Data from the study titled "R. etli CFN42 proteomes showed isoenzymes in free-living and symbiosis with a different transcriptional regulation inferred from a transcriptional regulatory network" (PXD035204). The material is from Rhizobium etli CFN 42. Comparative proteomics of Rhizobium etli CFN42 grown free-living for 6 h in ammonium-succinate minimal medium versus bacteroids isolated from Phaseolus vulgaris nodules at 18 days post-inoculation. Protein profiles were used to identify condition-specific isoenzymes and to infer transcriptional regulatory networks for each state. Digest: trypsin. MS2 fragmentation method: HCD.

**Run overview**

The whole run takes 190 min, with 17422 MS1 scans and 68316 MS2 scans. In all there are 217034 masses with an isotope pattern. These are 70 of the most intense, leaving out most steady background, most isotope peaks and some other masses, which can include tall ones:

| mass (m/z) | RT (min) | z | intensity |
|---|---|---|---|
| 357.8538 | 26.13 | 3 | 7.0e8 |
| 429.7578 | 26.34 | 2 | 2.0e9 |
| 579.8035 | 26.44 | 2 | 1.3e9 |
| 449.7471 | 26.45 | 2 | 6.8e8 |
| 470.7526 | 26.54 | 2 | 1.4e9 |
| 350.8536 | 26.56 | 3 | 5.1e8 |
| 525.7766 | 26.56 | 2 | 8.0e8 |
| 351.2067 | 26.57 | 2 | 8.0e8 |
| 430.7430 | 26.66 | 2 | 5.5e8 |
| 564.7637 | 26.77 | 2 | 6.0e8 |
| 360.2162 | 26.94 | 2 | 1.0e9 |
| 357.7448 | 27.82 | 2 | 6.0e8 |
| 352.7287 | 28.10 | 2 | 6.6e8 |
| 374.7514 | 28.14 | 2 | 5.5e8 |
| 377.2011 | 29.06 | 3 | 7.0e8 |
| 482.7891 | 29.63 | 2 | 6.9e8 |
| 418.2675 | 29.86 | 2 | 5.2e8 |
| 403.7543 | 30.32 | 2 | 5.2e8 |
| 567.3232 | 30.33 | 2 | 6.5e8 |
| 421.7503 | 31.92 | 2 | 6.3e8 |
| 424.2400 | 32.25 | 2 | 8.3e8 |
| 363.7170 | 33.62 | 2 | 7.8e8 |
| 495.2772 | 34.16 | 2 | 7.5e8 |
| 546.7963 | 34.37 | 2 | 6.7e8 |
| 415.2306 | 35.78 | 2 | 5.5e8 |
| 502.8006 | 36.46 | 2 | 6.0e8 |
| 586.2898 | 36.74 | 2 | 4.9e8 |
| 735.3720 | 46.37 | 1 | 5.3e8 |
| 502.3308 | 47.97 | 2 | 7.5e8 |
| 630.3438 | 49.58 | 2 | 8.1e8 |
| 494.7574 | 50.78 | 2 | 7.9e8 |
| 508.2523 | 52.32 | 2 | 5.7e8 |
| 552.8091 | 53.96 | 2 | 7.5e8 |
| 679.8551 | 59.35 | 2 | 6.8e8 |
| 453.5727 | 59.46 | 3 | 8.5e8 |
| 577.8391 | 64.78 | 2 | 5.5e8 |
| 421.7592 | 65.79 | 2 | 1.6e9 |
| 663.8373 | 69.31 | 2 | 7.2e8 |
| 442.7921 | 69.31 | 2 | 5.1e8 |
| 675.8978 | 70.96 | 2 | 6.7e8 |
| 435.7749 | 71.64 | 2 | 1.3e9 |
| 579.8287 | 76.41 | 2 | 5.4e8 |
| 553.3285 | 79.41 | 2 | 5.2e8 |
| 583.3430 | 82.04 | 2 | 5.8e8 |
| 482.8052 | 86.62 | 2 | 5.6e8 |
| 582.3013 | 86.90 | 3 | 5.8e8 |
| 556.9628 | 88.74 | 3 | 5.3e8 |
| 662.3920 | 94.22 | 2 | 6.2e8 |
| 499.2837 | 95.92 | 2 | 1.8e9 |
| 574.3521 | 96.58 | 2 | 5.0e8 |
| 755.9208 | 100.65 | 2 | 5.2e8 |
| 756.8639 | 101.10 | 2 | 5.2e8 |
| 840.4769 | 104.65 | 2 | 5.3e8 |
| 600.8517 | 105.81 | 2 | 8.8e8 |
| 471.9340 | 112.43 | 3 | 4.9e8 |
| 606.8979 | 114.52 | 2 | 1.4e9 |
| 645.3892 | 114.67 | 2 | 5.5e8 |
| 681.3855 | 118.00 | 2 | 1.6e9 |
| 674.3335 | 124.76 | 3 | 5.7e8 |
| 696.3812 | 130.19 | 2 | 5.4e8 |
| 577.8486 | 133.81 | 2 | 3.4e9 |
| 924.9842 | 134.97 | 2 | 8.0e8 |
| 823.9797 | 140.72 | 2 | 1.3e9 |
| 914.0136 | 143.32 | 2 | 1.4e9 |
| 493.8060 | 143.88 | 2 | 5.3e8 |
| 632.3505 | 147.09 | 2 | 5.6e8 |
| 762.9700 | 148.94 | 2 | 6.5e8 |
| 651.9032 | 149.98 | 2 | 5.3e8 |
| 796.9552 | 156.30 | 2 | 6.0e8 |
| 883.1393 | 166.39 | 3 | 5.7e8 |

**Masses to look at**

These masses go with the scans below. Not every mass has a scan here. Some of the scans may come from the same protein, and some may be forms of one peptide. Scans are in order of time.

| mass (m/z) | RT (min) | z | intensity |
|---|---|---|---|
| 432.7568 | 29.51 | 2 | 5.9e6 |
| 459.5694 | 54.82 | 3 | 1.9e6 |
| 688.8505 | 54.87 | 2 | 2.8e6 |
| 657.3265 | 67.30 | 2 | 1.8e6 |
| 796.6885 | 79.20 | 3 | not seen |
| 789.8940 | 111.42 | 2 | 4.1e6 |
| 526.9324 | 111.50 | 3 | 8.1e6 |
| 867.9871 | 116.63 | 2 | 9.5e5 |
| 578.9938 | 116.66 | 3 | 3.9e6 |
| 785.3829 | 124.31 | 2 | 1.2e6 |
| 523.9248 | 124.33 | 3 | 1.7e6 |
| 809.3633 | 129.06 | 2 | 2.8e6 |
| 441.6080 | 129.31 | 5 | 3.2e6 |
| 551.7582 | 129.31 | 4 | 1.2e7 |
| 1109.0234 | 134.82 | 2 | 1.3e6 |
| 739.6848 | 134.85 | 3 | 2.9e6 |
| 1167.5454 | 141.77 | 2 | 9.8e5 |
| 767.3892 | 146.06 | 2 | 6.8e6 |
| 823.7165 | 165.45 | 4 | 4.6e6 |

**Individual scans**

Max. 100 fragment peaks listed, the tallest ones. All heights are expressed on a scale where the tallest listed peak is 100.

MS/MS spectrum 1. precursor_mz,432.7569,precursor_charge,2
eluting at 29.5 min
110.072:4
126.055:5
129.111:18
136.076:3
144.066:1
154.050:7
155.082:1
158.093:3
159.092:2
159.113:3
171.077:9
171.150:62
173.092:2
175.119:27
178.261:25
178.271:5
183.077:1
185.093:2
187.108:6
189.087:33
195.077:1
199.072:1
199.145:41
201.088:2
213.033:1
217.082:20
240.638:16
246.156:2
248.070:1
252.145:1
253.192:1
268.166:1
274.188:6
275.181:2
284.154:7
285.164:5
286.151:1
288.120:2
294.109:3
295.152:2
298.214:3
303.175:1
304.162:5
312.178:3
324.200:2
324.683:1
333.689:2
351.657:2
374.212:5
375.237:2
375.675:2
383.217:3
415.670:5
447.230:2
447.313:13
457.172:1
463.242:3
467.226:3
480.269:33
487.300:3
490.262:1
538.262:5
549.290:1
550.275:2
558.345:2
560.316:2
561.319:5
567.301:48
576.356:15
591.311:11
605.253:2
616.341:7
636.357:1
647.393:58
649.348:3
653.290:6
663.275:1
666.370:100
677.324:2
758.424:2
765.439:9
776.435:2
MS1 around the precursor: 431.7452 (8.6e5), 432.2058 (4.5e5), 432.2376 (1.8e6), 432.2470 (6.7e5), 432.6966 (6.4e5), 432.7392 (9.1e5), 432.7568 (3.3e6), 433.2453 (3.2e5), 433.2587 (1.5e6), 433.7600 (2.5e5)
Best hit: VVVSPAHR (high, 99%)
Identified fragments: y6 666.37 | a2 171.15 | y5 567.30 | b2 199.15 | y4 480.27 | y1 175.12 | y4(2+) 240.64 | y7 765.44 | y5(2+) 284.15 | internal-VS 187.11 | imm(H) 110.07 | internal-VS-28 159.11 | y1-17 158.09 | y4-17 463.24 | y3 383.22 | y6-17 649.35 | b3 298.21 | y2 312.18 | y5-17 550.28 | y6(2+) 333.69 | y2-17 295.15 | internal-SP 185.09 | y5-18 549.29 | y6-18(2+) 324.68

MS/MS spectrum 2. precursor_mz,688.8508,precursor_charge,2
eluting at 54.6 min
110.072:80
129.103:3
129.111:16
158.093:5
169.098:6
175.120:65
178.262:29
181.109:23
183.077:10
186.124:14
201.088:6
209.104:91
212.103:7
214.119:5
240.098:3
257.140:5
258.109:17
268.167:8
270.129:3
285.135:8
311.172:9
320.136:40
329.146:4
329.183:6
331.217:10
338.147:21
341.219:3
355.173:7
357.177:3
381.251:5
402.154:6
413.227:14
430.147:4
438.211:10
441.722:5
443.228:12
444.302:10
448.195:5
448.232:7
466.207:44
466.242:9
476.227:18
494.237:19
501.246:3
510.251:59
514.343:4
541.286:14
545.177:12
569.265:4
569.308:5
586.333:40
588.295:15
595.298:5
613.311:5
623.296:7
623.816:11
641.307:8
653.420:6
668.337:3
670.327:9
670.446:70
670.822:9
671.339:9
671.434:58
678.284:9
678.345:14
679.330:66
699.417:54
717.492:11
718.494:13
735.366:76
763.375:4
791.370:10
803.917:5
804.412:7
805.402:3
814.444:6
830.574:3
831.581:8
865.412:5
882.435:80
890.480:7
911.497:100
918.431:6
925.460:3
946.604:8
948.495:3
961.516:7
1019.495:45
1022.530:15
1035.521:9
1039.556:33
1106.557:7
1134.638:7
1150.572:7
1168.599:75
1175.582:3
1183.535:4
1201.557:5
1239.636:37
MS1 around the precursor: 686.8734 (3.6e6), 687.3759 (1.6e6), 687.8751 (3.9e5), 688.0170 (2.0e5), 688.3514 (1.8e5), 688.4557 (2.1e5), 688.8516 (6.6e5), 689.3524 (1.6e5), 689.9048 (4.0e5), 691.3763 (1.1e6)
Best hit: HAEQPDIPGASVR (high, 99%)
Identified fragments: y9 911.50 | b2 209.10 | imm(H) 110.07 | y11 1168.60 | y1 175.12 | y7 699.42 | b4 466.21 | b3-18 320.14 | y6 586.33 | y12 1239.64 | y10 1039.56 | a2 181.11 | b3 338.15 | internal-EQ 258.11 | y10-17 1022.53 | b7 791.37 | a4 438.21 | internal-AE-18 183.08 | b6 678.28 | internal-IPG 268.17 | y8 814.44 | internal-AE 201.09 | b4-18 448.20 | y6-17 569.31 | y1-17 158.09 | internal-AEQ 329.15 | a7 763.38 | internal-EQ-18 240.10

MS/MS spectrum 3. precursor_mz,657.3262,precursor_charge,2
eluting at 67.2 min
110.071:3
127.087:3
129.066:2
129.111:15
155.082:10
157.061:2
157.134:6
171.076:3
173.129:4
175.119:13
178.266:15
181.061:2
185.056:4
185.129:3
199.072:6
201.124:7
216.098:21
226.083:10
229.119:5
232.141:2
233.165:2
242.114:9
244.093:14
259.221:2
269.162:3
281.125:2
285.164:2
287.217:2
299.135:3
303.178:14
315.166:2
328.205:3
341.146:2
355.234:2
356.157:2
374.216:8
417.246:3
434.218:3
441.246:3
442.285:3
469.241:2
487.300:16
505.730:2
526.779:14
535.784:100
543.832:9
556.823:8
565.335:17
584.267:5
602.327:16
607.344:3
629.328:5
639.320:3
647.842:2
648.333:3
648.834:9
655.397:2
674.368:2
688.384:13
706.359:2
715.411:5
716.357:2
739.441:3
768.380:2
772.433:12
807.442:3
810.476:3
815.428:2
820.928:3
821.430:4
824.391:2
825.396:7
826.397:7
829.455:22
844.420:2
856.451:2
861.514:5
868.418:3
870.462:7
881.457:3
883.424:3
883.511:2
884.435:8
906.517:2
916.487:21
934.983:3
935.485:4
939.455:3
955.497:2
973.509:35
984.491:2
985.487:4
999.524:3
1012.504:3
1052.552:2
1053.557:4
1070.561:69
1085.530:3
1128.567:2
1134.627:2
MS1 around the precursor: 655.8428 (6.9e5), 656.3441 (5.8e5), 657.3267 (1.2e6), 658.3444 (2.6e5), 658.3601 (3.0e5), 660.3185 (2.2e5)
Best hit: NEPGSGGIDLAQR (high, 99%)
Identified fragments: y11(2+) 535.78 | y11 1070.56 | y10 973.51 | y8 829.46 | y9 916.49 | a2 216.10 | y4 487.30 | y5 602.33 | y11-18(2+) 526.78 | b2 244.09 | y2 303.18 | y1 175.12 | y7 772.43 | b2-18 226.08 | internal-PG 155.08 | internal-PGS 242.11 | y3 374.22 | internal-ID-28 201.12 | internal-LA-28 157.13 | y6 715.41 | internal-ID 229.12 | internal-LA 185.13 | internal-PG-28 127.09 | internal-PGSG 299.14 | b3 341.15 | internal-PGSGGI 469.24 | internal-PGSGG 356.16 | y11-18 1052.55 | internal-SGGI 315.17 | y10-18 955.50

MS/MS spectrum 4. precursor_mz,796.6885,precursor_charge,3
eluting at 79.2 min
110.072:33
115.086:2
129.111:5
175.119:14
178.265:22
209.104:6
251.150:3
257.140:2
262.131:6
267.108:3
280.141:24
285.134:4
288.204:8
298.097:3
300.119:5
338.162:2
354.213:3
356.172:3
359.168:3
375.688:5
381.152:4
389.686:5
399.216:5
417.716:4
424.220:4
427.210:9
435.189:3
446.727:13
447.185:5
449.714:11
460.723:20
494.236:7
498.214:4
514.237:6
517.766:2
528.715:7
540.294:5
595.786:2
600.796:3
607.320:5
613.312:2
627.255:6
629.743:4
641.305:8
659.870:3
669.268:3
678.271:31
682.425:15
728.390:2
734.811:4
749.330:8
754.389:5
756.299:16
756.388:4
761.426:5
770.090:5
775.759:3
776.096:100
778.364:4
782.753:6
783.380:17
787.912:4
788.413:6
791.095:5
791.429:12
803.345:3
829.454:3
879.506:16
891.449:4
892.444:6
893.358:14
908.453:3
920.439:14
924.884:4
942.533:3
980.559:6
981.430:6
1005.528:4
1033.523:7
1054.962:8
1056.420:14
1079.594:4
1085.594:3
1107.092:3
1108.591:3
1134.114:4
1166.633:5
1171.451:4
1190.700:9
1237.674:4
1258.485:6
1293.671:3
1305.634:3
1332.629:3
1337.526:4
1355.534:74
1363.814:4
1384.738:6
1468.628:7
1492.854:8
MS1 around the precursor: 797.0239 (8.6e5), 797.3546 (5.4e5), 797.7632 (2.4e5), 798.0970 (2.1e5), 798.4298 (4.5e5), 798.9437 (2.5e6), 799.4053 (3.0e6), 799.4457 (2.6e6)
Best hit: AAHFLNEHLPSDYHEEC(cam)YR (high, 99%)
Identified fragments: y10 1355.53 | imm(H) 110.07 | y10(2+) 678.27 | b3 280.14 | b8(2+) 460.72 | b7 783.38 | y5 756.30 | y7 1056.42 | y1 175.12 | y6 893.36 | b8 920.44 | b4 427.21 | y17(3+) 749.33 | y16(2+) 1054.96 | y11 1468.63 | b9 1033.52 | y7(2+) 528.72 | internal-LNEH 494.24 | y15(2+) 981.43 | internal-AH 209.10 | a8 892.44 | y4 627.26 | b3-18 262.13 | y9 1258.49 | a4 399.22 | b5 540.29 | y6(2+) 447.19 | internal-PSD 300.12 | internal-NEH 381.15 | y10-18 1337.53 | y14(2+) 924.88 | internal-HF 285.13 | y3 498.21 | y11(2+) 734.81 | y8 1171.45 | y9(2+) 629.74 | a9 1005.53 | b11-17(2+) 600.80 | internal-AHF 356.17 | internal-EH 267.11 | y12(2+) 803.35 | y10-18(2+) 669.27 | internal-HL 251.15 | b12 1332.63 | a2 115.09 | internal-HF-28 257.14

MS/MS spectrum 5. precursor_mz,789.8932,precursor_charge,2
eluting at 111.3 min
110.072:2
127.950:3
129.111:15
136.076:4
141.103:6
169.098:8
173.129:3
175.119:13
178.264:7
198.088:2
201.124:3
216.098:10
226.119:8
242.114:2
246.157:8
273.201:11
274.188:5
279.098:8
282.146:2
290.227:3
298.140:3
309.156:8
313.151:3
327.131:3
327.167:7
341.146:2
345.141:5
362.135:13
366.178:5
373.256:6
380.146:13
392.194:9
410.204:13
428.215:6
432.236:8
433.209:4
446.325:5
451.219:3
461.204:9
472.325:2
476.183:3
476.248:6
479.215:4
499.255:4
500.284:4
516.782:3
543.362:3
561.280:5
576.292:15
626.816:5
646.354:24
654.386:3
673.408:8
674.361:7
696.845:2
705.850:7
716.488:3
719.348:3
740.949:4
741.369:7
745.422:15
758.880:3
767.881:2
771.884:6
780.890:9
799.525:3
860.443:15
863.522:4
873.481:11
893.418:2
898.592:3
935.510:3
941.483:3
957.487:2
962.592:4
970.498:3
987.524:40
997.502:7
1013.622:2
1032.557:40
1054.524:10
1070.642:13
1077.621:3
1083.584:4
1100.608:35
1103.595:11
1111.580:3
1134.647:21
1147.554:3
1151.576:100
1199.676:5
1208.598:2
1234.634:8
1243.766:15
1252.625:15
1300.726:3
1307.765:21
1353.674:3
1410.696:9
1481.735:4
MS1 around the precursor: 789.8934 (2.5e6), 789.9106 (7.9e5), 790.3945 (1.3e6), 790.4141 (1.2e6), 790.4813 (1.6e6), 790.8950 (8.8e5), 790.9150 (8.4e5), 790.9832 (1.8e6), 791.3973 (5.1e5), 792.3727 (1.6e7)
Best hit: PAGTTPGHWLEWAR (high, 99%)
Identified fragments: y9 1151.58 | y10 1252.63 | y9(2+) 576.29 | y6 860.44 | y1 175.12 | b5-18 410.20 | y8 1054.52 | y12 1410.70 | p-18(2+) 780.89 | y3 432.24 | b3 226.12 | b4-18 309.16 | y2 246.16 | b2 169.10 | y12(2+) 705.85 | y13(2+) 741.37 | y5 674.36 | y7 997.50 | b4 327.17 | a2 141.10 | b5 428.22 | y4 561.28 | y10(2+) 626.82 | y13 1481.74 | y7(2+) 499.26 | y11 1353.67 | b8 719.35 | b11 1147.55 | y12-18(2+) 696.85 | imm(H) 110.07

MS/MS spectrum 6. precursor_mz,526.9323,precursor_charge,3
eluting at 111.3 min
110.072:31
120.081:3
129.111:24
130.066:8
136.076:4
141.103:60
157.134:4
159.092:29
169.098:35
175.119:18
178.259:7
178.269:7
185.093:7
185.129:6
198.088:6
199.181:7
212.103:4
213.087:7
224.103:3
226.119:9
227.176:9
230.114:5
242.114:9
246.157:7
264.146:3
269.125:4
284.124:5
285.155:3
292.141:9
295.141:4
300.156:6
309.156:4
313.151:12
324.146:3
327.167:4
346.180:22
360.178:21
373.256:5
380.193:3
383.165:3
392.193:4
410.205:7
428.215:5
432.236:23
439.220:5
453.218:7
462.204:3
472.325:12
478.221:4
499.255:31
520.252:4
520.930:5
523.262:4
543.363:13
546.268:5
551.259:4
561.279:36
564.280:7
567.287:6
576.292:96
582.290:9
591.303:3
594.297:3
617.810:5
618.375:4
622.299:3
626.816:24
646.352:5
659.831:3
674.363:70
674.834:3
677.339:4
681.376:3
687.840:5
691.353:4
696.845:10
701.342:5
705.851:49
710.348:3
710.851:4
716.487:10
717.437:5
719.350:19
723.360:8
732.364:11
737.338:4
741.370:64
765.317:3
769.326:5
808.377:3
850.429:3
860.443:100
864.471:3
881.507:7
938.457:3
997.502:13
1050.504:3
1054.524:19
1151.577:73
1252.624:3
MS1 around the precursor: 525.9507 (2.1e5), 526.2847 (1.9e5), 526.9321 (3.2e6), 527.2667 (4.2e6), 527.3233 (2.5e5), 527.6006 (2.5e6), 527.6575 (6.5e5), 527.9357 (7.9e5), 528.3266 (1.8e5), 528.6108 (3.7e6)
The same neutral mass as scan 5, at another charge and at about the same time. Recurring here: that scan's y7(2+), y8, y9, y9(2+), y10, y10(2+), y12(2+) and y13(2+).
Best hit: PAGTTPGHWLEWAR (high, 99%)
Identified fragments: y6 860.44 | y9(2+) 576.29 | y9 1151.58 | y5 674.36 | y13(2+) 741.37 | a2 141.10 | y12(2+) 705.85 | y4 561.28 | b2 169.10 | imm(H) 110.07 | y7(2+) 499.26 | imm(W) 159.09 | y10(2+) 626.82 | y3 432.24 | b8(2+) 360.18 | b8 719.35 | y8 1054.52 | y1 175.12 | y7 997.50 | y13-18(2+) 732.36 | y12-18(2+) 696.85 | internal-PGH 292.14 | b7 582.29 | b3 226.12 | b5-18 410.21 | y2 246.16 | b9(2+) 453.22 | b7-18 564.28 | internal-TTP 300.16 | y9-18(2+) 567.29 | b5 428.22 | internal-AGT 230.11 | p-18(3+) 520.93 | y10-18(2+) 617.81 | b8-18 701.34 | y11(2+) 677.34 | a8 691.35 | b4 327.17 | b4-18 309.16 | internal-PGHW 478.22 | internal-AGT-18 212.10 | y10 1252.62 | internal-HW 324.15 | internal-PGHWL 591.30

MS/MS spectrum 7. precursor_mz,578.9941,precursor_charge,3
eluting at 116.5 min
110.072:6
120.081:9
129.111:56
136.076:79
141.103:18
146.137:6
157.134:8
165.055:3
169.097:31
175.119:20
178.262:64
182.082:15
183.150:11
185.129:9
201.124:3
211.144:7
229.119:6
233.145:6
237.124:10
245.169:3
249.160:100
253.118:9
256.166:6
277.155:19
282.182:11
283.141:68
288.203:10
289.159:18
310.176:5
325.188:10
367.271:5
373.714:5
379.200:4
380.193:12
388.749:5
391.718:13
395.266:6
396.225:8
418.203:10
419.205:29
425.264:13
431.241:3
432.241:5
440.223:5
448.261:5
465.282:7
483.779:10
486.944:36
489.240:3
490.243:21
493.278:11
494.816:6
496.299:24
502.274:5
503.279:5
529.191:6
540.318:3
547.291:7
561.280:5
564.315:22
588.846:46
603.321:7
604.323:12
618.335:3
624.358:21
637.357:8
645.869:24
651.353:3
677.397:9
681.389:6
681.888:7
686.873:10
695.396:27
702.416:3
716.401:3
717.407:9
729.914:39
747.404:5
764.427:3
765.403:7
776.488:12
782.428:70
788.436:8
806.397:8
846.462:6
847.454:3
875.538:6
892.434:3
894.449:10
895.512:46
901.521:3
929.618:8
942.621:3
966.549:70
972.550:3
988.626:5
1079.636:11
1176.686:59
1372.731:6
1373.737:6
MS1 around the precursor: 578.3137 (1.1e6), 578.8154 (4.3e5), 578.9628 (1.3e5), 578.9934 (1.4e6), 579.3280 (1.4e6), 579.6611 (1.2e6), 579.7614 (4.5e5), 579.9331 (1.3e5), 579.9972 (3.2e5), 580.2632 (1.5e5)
Best hit: LYPANPIALSAQAHLR (high, 99%)
Identified fragments: a2 249.16 | imm(Y) 136.08 | y9 966.55 | y7 782.43 | internal-PAN 283.14 | y11 1176.69 | y11(2+) 588.85 | y8 895.51 | y14(2+) 729.91 | y14(3+) 486.94 | internal-PA 169.10 | y6 695.40 | y12(2+) 645.87 | y4 496.30 | internal-PANPIA 564.32 | y5 624.36 | y1 175.12 | b2 277.16 | internal-PA-28 141.10 | y7(2+) 391.72 | y3 425.26 | internal-PANP 380.19 | internal-PIA 282.18 | internal-PI-28 183.15 | internal-PANPI 493.28 | y10 1079.64 | y2 288.20 | internal-NPI 325.19 | y9(2+) 483.78 | internal-IA 185.13 | internal-ANPI 396.23 | y12-17(2+) 637.36 | internal-IA-28 157.13 | y13(2+) M+1 681.89 | internal-PI 211.14 | y7-17 765.40 | y13(2+) 681.39 | internal-PIAL 395.27 | imm(H) 110.07 | y8(2+) 448.26 | internal-LS 201.12 | y10(2+) 540.32

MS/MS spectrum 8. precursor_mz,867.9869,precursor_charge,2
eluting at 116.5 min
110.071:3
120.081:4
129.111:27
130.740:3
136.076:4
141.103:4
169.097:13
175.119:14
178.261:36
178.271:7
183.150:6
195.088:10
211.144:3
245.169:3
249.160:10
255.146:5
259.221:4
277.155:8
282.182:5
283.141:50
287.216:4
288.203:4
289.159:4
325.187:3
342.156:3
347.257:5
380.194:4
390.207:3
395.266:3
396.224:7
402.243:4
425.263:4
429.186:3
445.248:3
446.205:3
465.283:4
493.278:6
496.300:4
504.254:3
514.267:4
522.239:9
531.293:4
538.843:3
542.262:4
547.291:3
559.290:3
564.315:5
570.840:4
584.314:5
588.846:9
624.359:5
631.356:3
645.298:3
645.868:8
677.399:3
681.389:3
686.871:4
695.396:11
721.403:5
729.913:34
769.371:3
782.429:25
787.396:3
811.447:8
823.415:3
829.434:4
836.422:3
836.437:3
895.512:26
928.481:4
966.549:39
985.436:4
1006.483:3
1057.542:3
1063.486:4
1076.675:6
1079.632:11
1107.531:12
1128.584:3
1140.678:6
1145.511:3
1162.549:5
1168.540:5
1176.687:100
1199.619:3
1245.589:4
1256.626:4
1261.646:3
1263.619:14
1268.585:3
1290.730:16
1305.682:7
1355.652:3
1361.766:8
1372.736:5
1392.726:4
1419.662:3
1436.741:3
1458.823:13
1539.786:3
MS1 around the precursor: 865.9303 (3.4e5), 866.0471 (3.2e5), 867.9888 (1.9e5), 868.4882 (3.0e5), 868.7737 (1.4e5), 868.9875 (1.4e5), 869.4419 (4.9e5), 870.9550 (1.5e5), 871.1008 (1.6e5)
The same neutral mass as scan 7, at another charge and at about the same time. Shared peaks include that scan's y8, y9, y10, y11, y11(2+), y12(2+), y13(2+) and y14(2+).
Best hit: LYPANPIALSAQAHLR (high, 99%)
Identified fragments: y11 1176.69 | internal-PAN 283.14 | y9 966.55 | y14(2+) 729.91 | y8 895.51 | y7 782.43 | y12 1290.73 | y1 175.12 | y14 1458.82 | internal-PA 169.10 | y10 1079.63 | y6 695.40 | a2 249.16 | y11(2+) 588.85 | y12(2+) 645.87 | y15(2+) 811.45 | y13 1361.77 | b2 277.16 | internal-ANPI 396.22 | internal-PANPI 493.28 | internal-PI-28 183.15 | y5 624.36 | internal-PANPIA 564.32 | y14-17(2+) 721.40 | internal-PIA 282.18 | a5 531.29 | imm(Y) 136.08 | internal-PA-28 141.10 | internal-PANP 380.19 | y4 496.30 | b5-17 542.26 | y2 288.20 | y3 425.26 | internal-PI 211.14 | internal-PIAL 395.27 | internal-YPAN 446.21 | imm(H) 110.07 | b4 445.25 | b5 559.29 | internal-NPI 325.19 | y13(2+) 681.39

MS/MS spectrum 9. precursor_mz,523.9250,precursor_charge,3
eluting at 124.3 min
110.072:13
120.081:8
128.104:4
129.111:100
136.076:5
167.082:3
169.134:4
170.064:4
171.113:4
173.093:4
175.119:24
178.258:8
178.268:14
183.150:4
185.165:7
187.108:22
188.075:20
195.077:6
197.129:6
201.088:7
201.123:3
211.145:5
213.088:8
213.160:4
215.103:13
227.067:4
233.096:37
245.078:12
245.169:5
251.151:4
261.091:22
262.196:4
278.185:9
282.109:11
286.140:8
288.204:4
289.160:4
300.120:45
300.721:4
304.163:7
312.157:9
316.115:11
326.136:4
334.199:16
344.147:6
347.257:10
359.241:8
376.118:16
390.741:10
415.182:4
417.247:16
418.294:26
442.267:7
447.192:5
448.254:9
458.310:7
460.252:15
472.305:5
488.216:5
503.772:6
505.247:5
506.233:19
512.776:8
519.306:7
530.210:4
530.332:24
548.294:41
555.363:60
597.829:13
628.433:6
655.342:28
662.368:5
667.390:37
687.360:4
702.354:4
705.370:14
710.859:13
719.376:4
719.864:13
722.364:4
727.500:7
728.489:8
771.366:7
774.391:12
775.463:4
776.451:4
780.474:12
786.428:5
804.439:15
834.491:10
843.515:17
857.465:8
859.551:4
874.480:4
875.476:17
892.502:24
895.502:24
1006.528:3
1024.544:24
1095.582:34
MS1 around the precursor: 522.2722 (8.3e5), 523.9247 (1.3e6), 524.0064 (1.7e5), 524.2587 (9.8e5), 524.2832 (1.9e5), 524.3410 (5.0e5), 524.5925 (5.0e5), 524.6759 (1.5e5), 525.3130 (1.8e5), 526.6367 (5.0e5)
Best hit: MEDVAEDIHLLER (high, 99%)
Identified fragments: y9(2+) 548.29 | a2 233.10 | y5 667.39 | y9 1095.58 | y11(2+) 655.34 | y1 175.12 | y8 1024.54 | y7 895.50 | y4 530.33 | b2 261.09 | b3 376.12 | y3 417.25 | y5(2+) 334.20 | y10(2+) 597.83 | y12(2+) 719.86 | y12-18(2+) 710.86 | imm(H) 110.07 | y6 780.47 | internal-AED 316.12 | y6(2+) 390.74 | y7(2+) 448.25 | y8(2+) 512.78 | internal-DVA 286.14 | y2 304.16 | internal-EDV 344.15 | y8-18(2+) 503.77 | internal-EDV-18 326.14 | internal-EDVA 415.18 | y8-18 1006.53

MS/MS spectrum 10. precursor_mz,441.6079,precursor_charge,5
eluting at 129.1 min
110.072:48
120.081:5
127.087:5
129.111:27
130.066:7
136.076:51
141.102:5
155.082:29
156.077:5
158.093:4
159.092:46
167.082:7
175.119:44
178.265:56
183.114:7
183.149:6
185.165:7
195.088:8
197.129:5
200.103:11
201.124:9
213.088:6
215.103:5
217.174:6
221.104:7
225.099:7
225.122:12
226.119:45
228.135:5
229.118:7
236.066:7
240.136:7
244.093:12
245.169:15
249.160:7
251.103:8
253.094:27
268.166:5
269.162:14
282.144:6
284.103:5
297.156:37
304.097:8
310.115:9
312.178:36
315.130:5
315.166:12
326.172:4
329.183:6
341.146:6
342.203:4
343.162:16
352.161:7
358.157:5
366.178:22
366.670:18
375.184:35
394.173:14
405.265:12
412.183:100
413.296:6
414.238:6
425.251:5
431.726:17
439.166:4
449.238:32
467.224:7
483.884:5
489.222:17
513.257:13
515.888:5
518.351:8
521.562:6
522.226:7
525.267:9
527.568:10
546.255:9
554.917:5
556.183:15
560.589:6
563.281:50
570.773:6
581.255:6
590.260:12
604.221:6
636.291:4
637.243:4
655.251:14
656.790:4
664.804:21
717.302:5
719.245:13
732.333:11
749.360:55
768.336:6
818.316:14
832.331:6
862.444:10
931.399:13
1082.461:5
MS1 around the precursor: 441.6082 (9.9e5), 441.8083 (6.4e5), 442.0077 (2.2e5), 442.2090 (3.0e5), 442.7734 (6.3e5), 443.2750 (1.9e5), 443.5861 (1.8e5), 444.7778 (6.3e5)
Best hit: PGAADLVDHGMDYLWNHHR (high, 99%)
Identified fragments: b5 412.18 | y5 749.36 | imm(Y) 136.08 | y4 563.28 | imm(H) 110.07 | imm(W) 159.09 | b3 226.12 | y1 175.12 | b4 297.16 | y2 312.18 | y5(2+) 375.18 | y3 449.24 | b2 155.08 | internal-DH 253.09 | y10(2+) 664.80 | y5-17(2+) 366.67 | y11(3+) 489.22 | y6(2+) 431.73 | b5-18 394.17 | a4 269.16 | y7(2+) 513.26 | b12(2+) 590.26 | y3(2+) 225.12 | internal-GAA 200.10 | y5-17 732.33 | y12(3+) 527.57 | y6 862.44 | y4-17 546.26 | internal-DHG 310.12 | internal-DL-28 201.12 | b6 525.27 | internal-GMD 304.10 | internal-HG 195.09 | internal-DH-28 225.10 | internal-DL 229.12 | b10(2+) 467.22 | internal-VDH 352.16 | y4(2+) 282.14 | y13(3+) 560.59 | y8(2+) 570.77 | b12-18(2+) 581.26 | a2 127.09 | internal-GAAD 315.13 | internal-VD 215.10 | y1-17 158.09 | y9(2+) 636.29

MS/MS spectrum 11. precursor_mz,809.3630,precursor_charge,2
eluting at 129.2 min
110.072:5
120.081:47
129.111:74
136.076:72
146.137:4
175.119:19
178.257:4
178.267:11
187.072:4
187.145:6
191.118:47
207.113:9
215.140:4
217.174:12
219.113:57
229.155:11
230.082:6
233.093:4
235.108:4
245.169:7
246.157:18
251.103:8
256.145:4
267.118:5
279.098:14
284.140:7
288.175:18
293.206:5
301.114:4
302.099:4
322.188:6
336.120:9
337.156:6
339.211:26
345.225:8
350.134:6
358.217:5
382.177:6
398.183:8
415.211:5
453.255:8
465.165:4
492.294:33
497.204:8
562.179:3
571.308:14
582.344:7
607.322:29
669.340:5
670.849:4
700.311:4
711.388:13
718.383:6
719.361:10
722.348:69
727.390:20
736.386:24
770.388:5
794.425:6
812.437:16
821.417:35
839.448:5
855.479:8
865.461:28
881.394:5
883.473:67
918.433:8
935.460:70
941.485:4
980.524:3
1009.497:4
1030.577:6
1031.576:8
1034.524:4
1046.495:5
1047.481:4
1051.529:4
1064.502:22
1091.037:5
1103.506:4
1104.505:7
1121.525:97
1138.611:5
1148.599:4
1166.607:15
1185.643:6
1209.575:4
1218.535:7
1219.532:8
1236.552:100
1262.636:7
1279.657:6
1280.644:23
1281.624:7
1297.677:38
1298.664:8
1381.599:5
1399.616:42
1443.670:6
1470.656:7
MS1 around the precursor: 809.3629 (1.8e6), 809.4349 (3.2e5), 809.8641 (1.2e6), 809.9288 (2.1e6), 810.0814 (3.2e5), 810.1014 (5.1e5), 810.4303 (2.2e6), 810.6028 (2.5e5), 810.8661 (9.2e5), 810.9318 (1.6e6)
Best hit: FAYDGENVDDFVAR (high, 99%)
Identified fragments: y11 1236.55 | y10 1121.53 | imm(Y) 136.08 | y8 935.46 | y6 722.35 | b2 219.11 | a2 191.12 | imm(F) 120.08 | y12 1399.62 | y7 821.42 | y4 492.29 | y5 607.32 | y9 1064.50 | y1 175.12 | y2 246.16 | internal-YD 279.10 | internal-AY-28 207.11 | internal-YDG 336.12 | y11-17 1219.53 | y3 345.23 | y8-17 918.43 | internal-YD-28 251.10 | b4 497.20 | y13 1470.66 | y10-17 1104.51 | y11-18 1218.54 | b3 382.18 | internal-AYD 350.13 | y12-18 1381.60 | y9-18 1046.50 | internal-AY 235.11 | internal-YDGE 465.17 | y10-18 1103.51 | internal-DGE 302.10 | y12(2+) 700.31 | internal-GEN 301.11 | y9-17 1047.48 | internal-GE 187.07

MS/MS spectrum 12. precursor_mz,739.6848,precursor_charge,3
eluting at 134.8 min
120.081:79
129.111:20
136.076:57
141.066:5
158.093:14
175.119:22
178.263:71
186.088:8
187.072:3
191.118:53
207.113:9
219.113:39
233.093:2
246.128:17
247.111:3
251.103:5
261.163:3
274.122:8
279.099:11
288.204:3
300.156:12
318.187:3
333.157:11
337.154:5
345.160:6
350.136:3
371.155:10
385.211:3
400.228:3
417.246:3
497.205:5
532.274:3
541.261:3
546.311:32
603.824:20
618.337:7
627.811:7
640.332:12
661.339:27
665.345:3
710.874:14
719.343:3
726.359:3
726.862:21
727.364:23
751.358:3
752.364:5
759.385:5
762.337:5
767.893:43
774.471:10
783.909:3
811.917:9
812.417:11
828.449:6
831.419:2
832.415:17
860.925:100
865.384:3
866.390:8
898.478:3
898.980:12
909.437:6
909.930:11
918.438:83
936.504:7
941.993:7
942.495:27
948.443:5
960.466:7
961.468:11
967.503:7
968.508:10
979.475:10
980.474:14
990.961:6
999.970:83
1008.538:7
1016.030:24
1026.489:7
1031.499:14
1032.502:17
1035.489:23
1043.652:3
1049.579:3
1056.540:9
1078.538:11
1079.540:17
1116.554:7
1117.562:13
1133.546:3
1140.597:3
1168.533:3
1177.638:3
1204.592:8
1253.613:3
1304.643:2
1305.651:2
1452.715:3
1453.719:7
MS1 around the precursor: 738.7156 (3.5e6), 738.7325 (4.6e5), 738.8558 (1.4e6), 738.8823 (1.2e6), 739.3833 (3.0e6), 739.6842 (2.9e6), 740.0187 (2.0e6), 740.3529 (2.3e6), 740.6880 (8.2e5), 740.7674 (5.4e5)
Compared with scan 11, this peptide measures about 599.32 Da heavier. Recurring here: that scan's b2, b4 and y1. Moved by the same mass, divided by the ion's charge: that scan's y12(2+) to 999.97 (y17(2+) here).
Best hit: FAYDGENVDDFVARPQFAR (high, 99%)
Identified fragments: y15(2+) 860.93 | y17(2+) 999.97 | y16(2+) 918.44 | imm(F) 120.08 | imm(Y) 136.08 | a2 191.12 | y13(2+) 767.89 | b2 219.11 | y9(2+) 546.31 | y11(2+) 661.34 | y18(2+) 1035.49 | y1 175.12 | y10(2+) 603.82 | y14(2+) 832.42 | y12(2+) 710.87 | y1-17 158.09 | y16-17(2+) 909.93 | internal-YD 279.10 | y5 618.34 | y18-18(2+) 1026.49 | y17-18(2+) 990.96 | y7-17 828.45 | y16-18(2+) 909.44 | y13-17(2+) 759.39 | b4 497.21 | internal-YD-28 251.10 | internal-GE 187.07 | internal-AYD 350.14 | y11-17 M+1 1305.65 | y11-17 1304.64

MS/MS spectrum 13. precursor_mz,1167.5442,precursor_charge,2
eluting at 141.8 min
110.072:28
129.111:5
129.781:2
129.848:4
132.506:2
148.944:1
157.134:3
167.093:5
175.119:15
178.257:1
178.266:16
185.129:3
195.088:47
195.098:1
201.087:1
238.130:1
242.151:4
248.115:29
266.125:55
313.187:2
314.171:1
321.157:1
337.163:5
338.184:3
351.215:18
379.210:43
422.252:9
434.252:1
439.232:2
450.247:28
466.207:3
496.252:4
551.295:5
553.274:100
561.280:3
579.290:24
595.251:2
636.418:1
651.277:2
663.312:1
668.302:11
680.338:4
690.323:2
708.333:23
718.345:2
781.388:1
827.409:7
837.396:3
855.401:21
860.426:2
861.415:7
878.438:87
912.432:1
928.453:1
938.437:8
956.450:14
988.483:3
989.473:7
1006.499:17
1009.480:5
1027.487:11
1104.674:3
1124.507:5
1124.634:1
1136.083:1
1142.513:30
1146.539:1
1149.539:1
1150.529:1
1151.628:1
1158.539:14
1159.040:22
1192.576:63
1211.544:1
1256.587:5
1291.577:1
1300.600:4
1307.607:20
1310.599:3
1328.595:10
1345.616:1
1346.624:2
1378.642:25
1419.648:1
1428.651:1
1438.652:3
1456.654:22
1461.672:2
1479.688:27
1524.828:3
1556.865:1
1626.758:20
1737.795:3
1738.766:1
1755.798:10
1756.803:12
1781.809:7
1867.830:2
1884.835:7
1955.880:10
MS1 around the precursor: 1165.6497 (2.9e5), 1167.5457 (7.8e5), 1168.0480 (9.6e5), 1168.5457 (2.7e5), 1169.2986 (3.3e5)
Best hit: HGAIAEEFTADWQPLDGGTYR (high, 99%)
Identified fragments: y5 553.27 | y8 878.44 | y10 1192.58 | b3 266.13 | b2 195.09 | b4 379.21 | b11 1142.51 | b3-18 248.12 | imm(H) 110.07 | b5 450.25 | y13 1479.69 | y12 1378.64 | b6 579.29 | b7 708.33 | p-17(2+) 1159.04 | b13 1456.65 | b8 855.40 | y14 1626.76 | y11 1307.61 | a4 351.22 | y9 1006.50 | y1 175.12 | p-18(2+) 1158.54 | b9 956.45 | y15 M+1 1756.80 | y6 668.30 | b10 1027.49 | y17 1955.88 | b12 1328.60 | y15 1755.80 | a5 422.25 | b9-18 938.44 | y16 1884.84 | a8 827.41 | b16 1781.81 | y8-17 861.42 | y9-17 989.47 | b11-18 1124.51 | b10-18 1009.48 | a6 551.30 | a2 167.09 | internal-GAI 242.15 | y4 496.25 | a12 1300.60 | a7 680.34 | b13-18 1438.65 | b6-18 561.28 | internal-AI-28 157.13 | y2 338.18 | y9-18 988.48 | y15-18 1737.80 | internal-AI 185.13 | b8-18 837.40 | y3 439.23 | internal-GAIA 313.19 | y6-17 651.28 | y13-18 1461.67 | b7-18 690.32 | y8-18 860.43 | y16-17 1867.83 | internal-IAE 314.17 | a13 1428.65 | internal-AE 201.09 | y2-17 321.16 | y15-17 1738.77 | a9 928.45 | a3 238.13 | y7 781.39

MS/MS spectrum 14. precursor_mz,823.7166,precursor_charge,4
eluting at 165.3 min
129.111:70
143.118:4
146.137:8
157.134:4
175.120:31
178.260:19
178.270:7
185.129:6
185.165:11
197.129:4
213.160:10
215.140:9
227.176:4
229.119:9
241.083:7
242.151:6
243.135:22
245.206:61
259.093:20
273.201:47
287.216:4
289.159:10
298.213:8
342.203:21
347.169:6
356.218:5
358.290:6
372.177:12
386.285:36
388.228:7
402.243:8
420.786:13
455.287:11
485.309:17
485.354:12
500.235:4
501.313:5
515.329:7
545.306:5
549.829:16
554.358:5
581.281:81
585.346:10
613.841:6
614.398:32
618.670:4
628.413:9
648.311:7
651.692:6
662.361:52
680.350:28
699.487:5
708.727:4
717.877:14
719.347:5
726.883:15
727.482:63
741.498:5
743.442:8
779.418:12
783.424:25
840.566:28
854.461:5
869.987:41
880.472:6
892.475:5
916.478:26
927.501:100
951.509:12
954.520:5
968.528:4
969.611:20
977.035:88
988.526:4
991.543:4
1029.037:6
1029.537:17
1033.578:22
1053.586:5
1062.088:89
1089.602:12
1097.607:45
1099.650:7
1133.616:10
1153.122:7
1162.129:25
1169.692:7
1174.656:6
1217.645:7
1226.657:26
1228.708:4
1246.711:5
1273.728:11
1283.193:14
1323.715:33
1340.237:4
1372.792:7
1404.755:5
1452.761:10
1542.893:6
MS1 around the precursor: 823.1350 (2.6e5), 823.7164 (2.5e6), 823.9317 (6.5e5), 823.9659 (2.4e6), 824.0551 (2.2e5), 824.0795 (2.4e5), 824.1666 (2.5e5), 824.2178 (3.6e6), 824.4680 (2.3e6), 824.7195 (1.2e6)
Best hit: unassigned

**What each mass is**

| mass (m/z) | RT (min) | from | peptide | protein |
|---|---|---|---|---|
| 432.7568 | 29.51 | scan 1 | VVVSPAHR | Acetyltransferase protein (Q2K828) |
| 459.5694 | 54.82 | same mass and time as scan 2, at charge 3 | HAEQPDIPGASVR | DUF1402 family protein (A0AAN1BBP2) |
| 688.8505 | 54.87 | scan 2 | HAEQPDIPGASVR | DUF1402 family protein (A0AAN1BBP2) |
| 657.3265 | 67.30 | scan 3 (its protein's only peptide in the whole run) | NEPGSGGIDLAQR | Hydroxypyruvate isomerase protein (Q2K4V7) (rests on one peptide) |
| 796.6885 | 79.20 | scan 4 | AAHFLNEHLPSDYHEEC(cam)YR | Hypothetical conserved protein (Q2K666) |
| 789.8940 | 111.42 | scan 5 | PAGTTPGHWLEWAR | Hypothetical conserved protein (Q2K666) |
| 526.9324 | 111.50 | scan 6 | PAGTTPGHWLEWAR | Hypothetical conserved protein (Q2K666) |
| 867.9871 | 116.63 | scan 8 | LYPANPIALSAQAHLR | Acetyltransferase protein (Q2K828) |
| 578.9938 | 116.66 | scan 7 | LYPANPIALSAQAHLR | Acetyltransferase protein (Q2K828) |
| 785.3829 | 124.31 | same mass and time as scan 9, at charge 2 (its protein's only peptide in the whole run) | MEDVAEDIHLLER | Hypothetical conserved protein (Q2K6E4) (rests on one peptide) |
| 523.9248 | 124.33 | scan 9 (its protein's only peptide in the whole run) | MEDVAEDIHLLER | Hypothetical conserved protein (Q2K6E4) (rests on one peptide) |
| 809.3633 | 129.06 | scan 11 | FAYDGENVDDFVAR | DUF1402 family protein (A0AAN1BBP2) |
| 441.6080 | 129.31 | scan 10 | PGAADLVDHGMDYLWNHHR | Hypothetical conserved protein (Q2K666) |
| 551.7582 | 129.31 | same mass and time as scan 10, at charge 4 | PGAADLVDHGMDYLWNHHR | Hypothetical conserved protein (Q2K666) |
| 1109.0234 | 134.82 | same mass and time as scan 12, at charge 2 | FAYDGENVDDFVARPQFAR | DUF1402 family protein (A0AAN1BBP2) |
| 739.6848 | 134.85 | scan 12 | FAYDGENVDDFVARPQFAR | DUF1402 family protein (A0AAN1BBP2) |
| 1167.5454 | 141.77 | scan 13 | HGAIAEEFTADWQPLDGGTYR | Hypothetical conserved protein (Q2K666) |
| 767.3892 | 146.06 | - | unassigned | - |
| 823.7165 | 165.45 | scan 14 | unassigned | - |

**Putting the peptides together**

- Scans 1, 7 and 8: 2 peptides of Acetyltransferase protein (RHE_CH02228, Q2K828). These scans cover residues 56-63 and 82-97 of its 131 residues.
- Scans 2, 11 and 12: 3 peptides of DUF1402 family protein (NXC12_CH00051, A0AAN1BBP2). These scans cover residues 32-44 and 123-141 of its 315 residues.
- Scans 4, 5, 6, 10 and 13: 4 peptides of Hypothetical conserved protein (RHE_CH02902, Q2K666). These scans cover residues 83-101, 165-185, 255-268 and 333-351 of its 419 residues.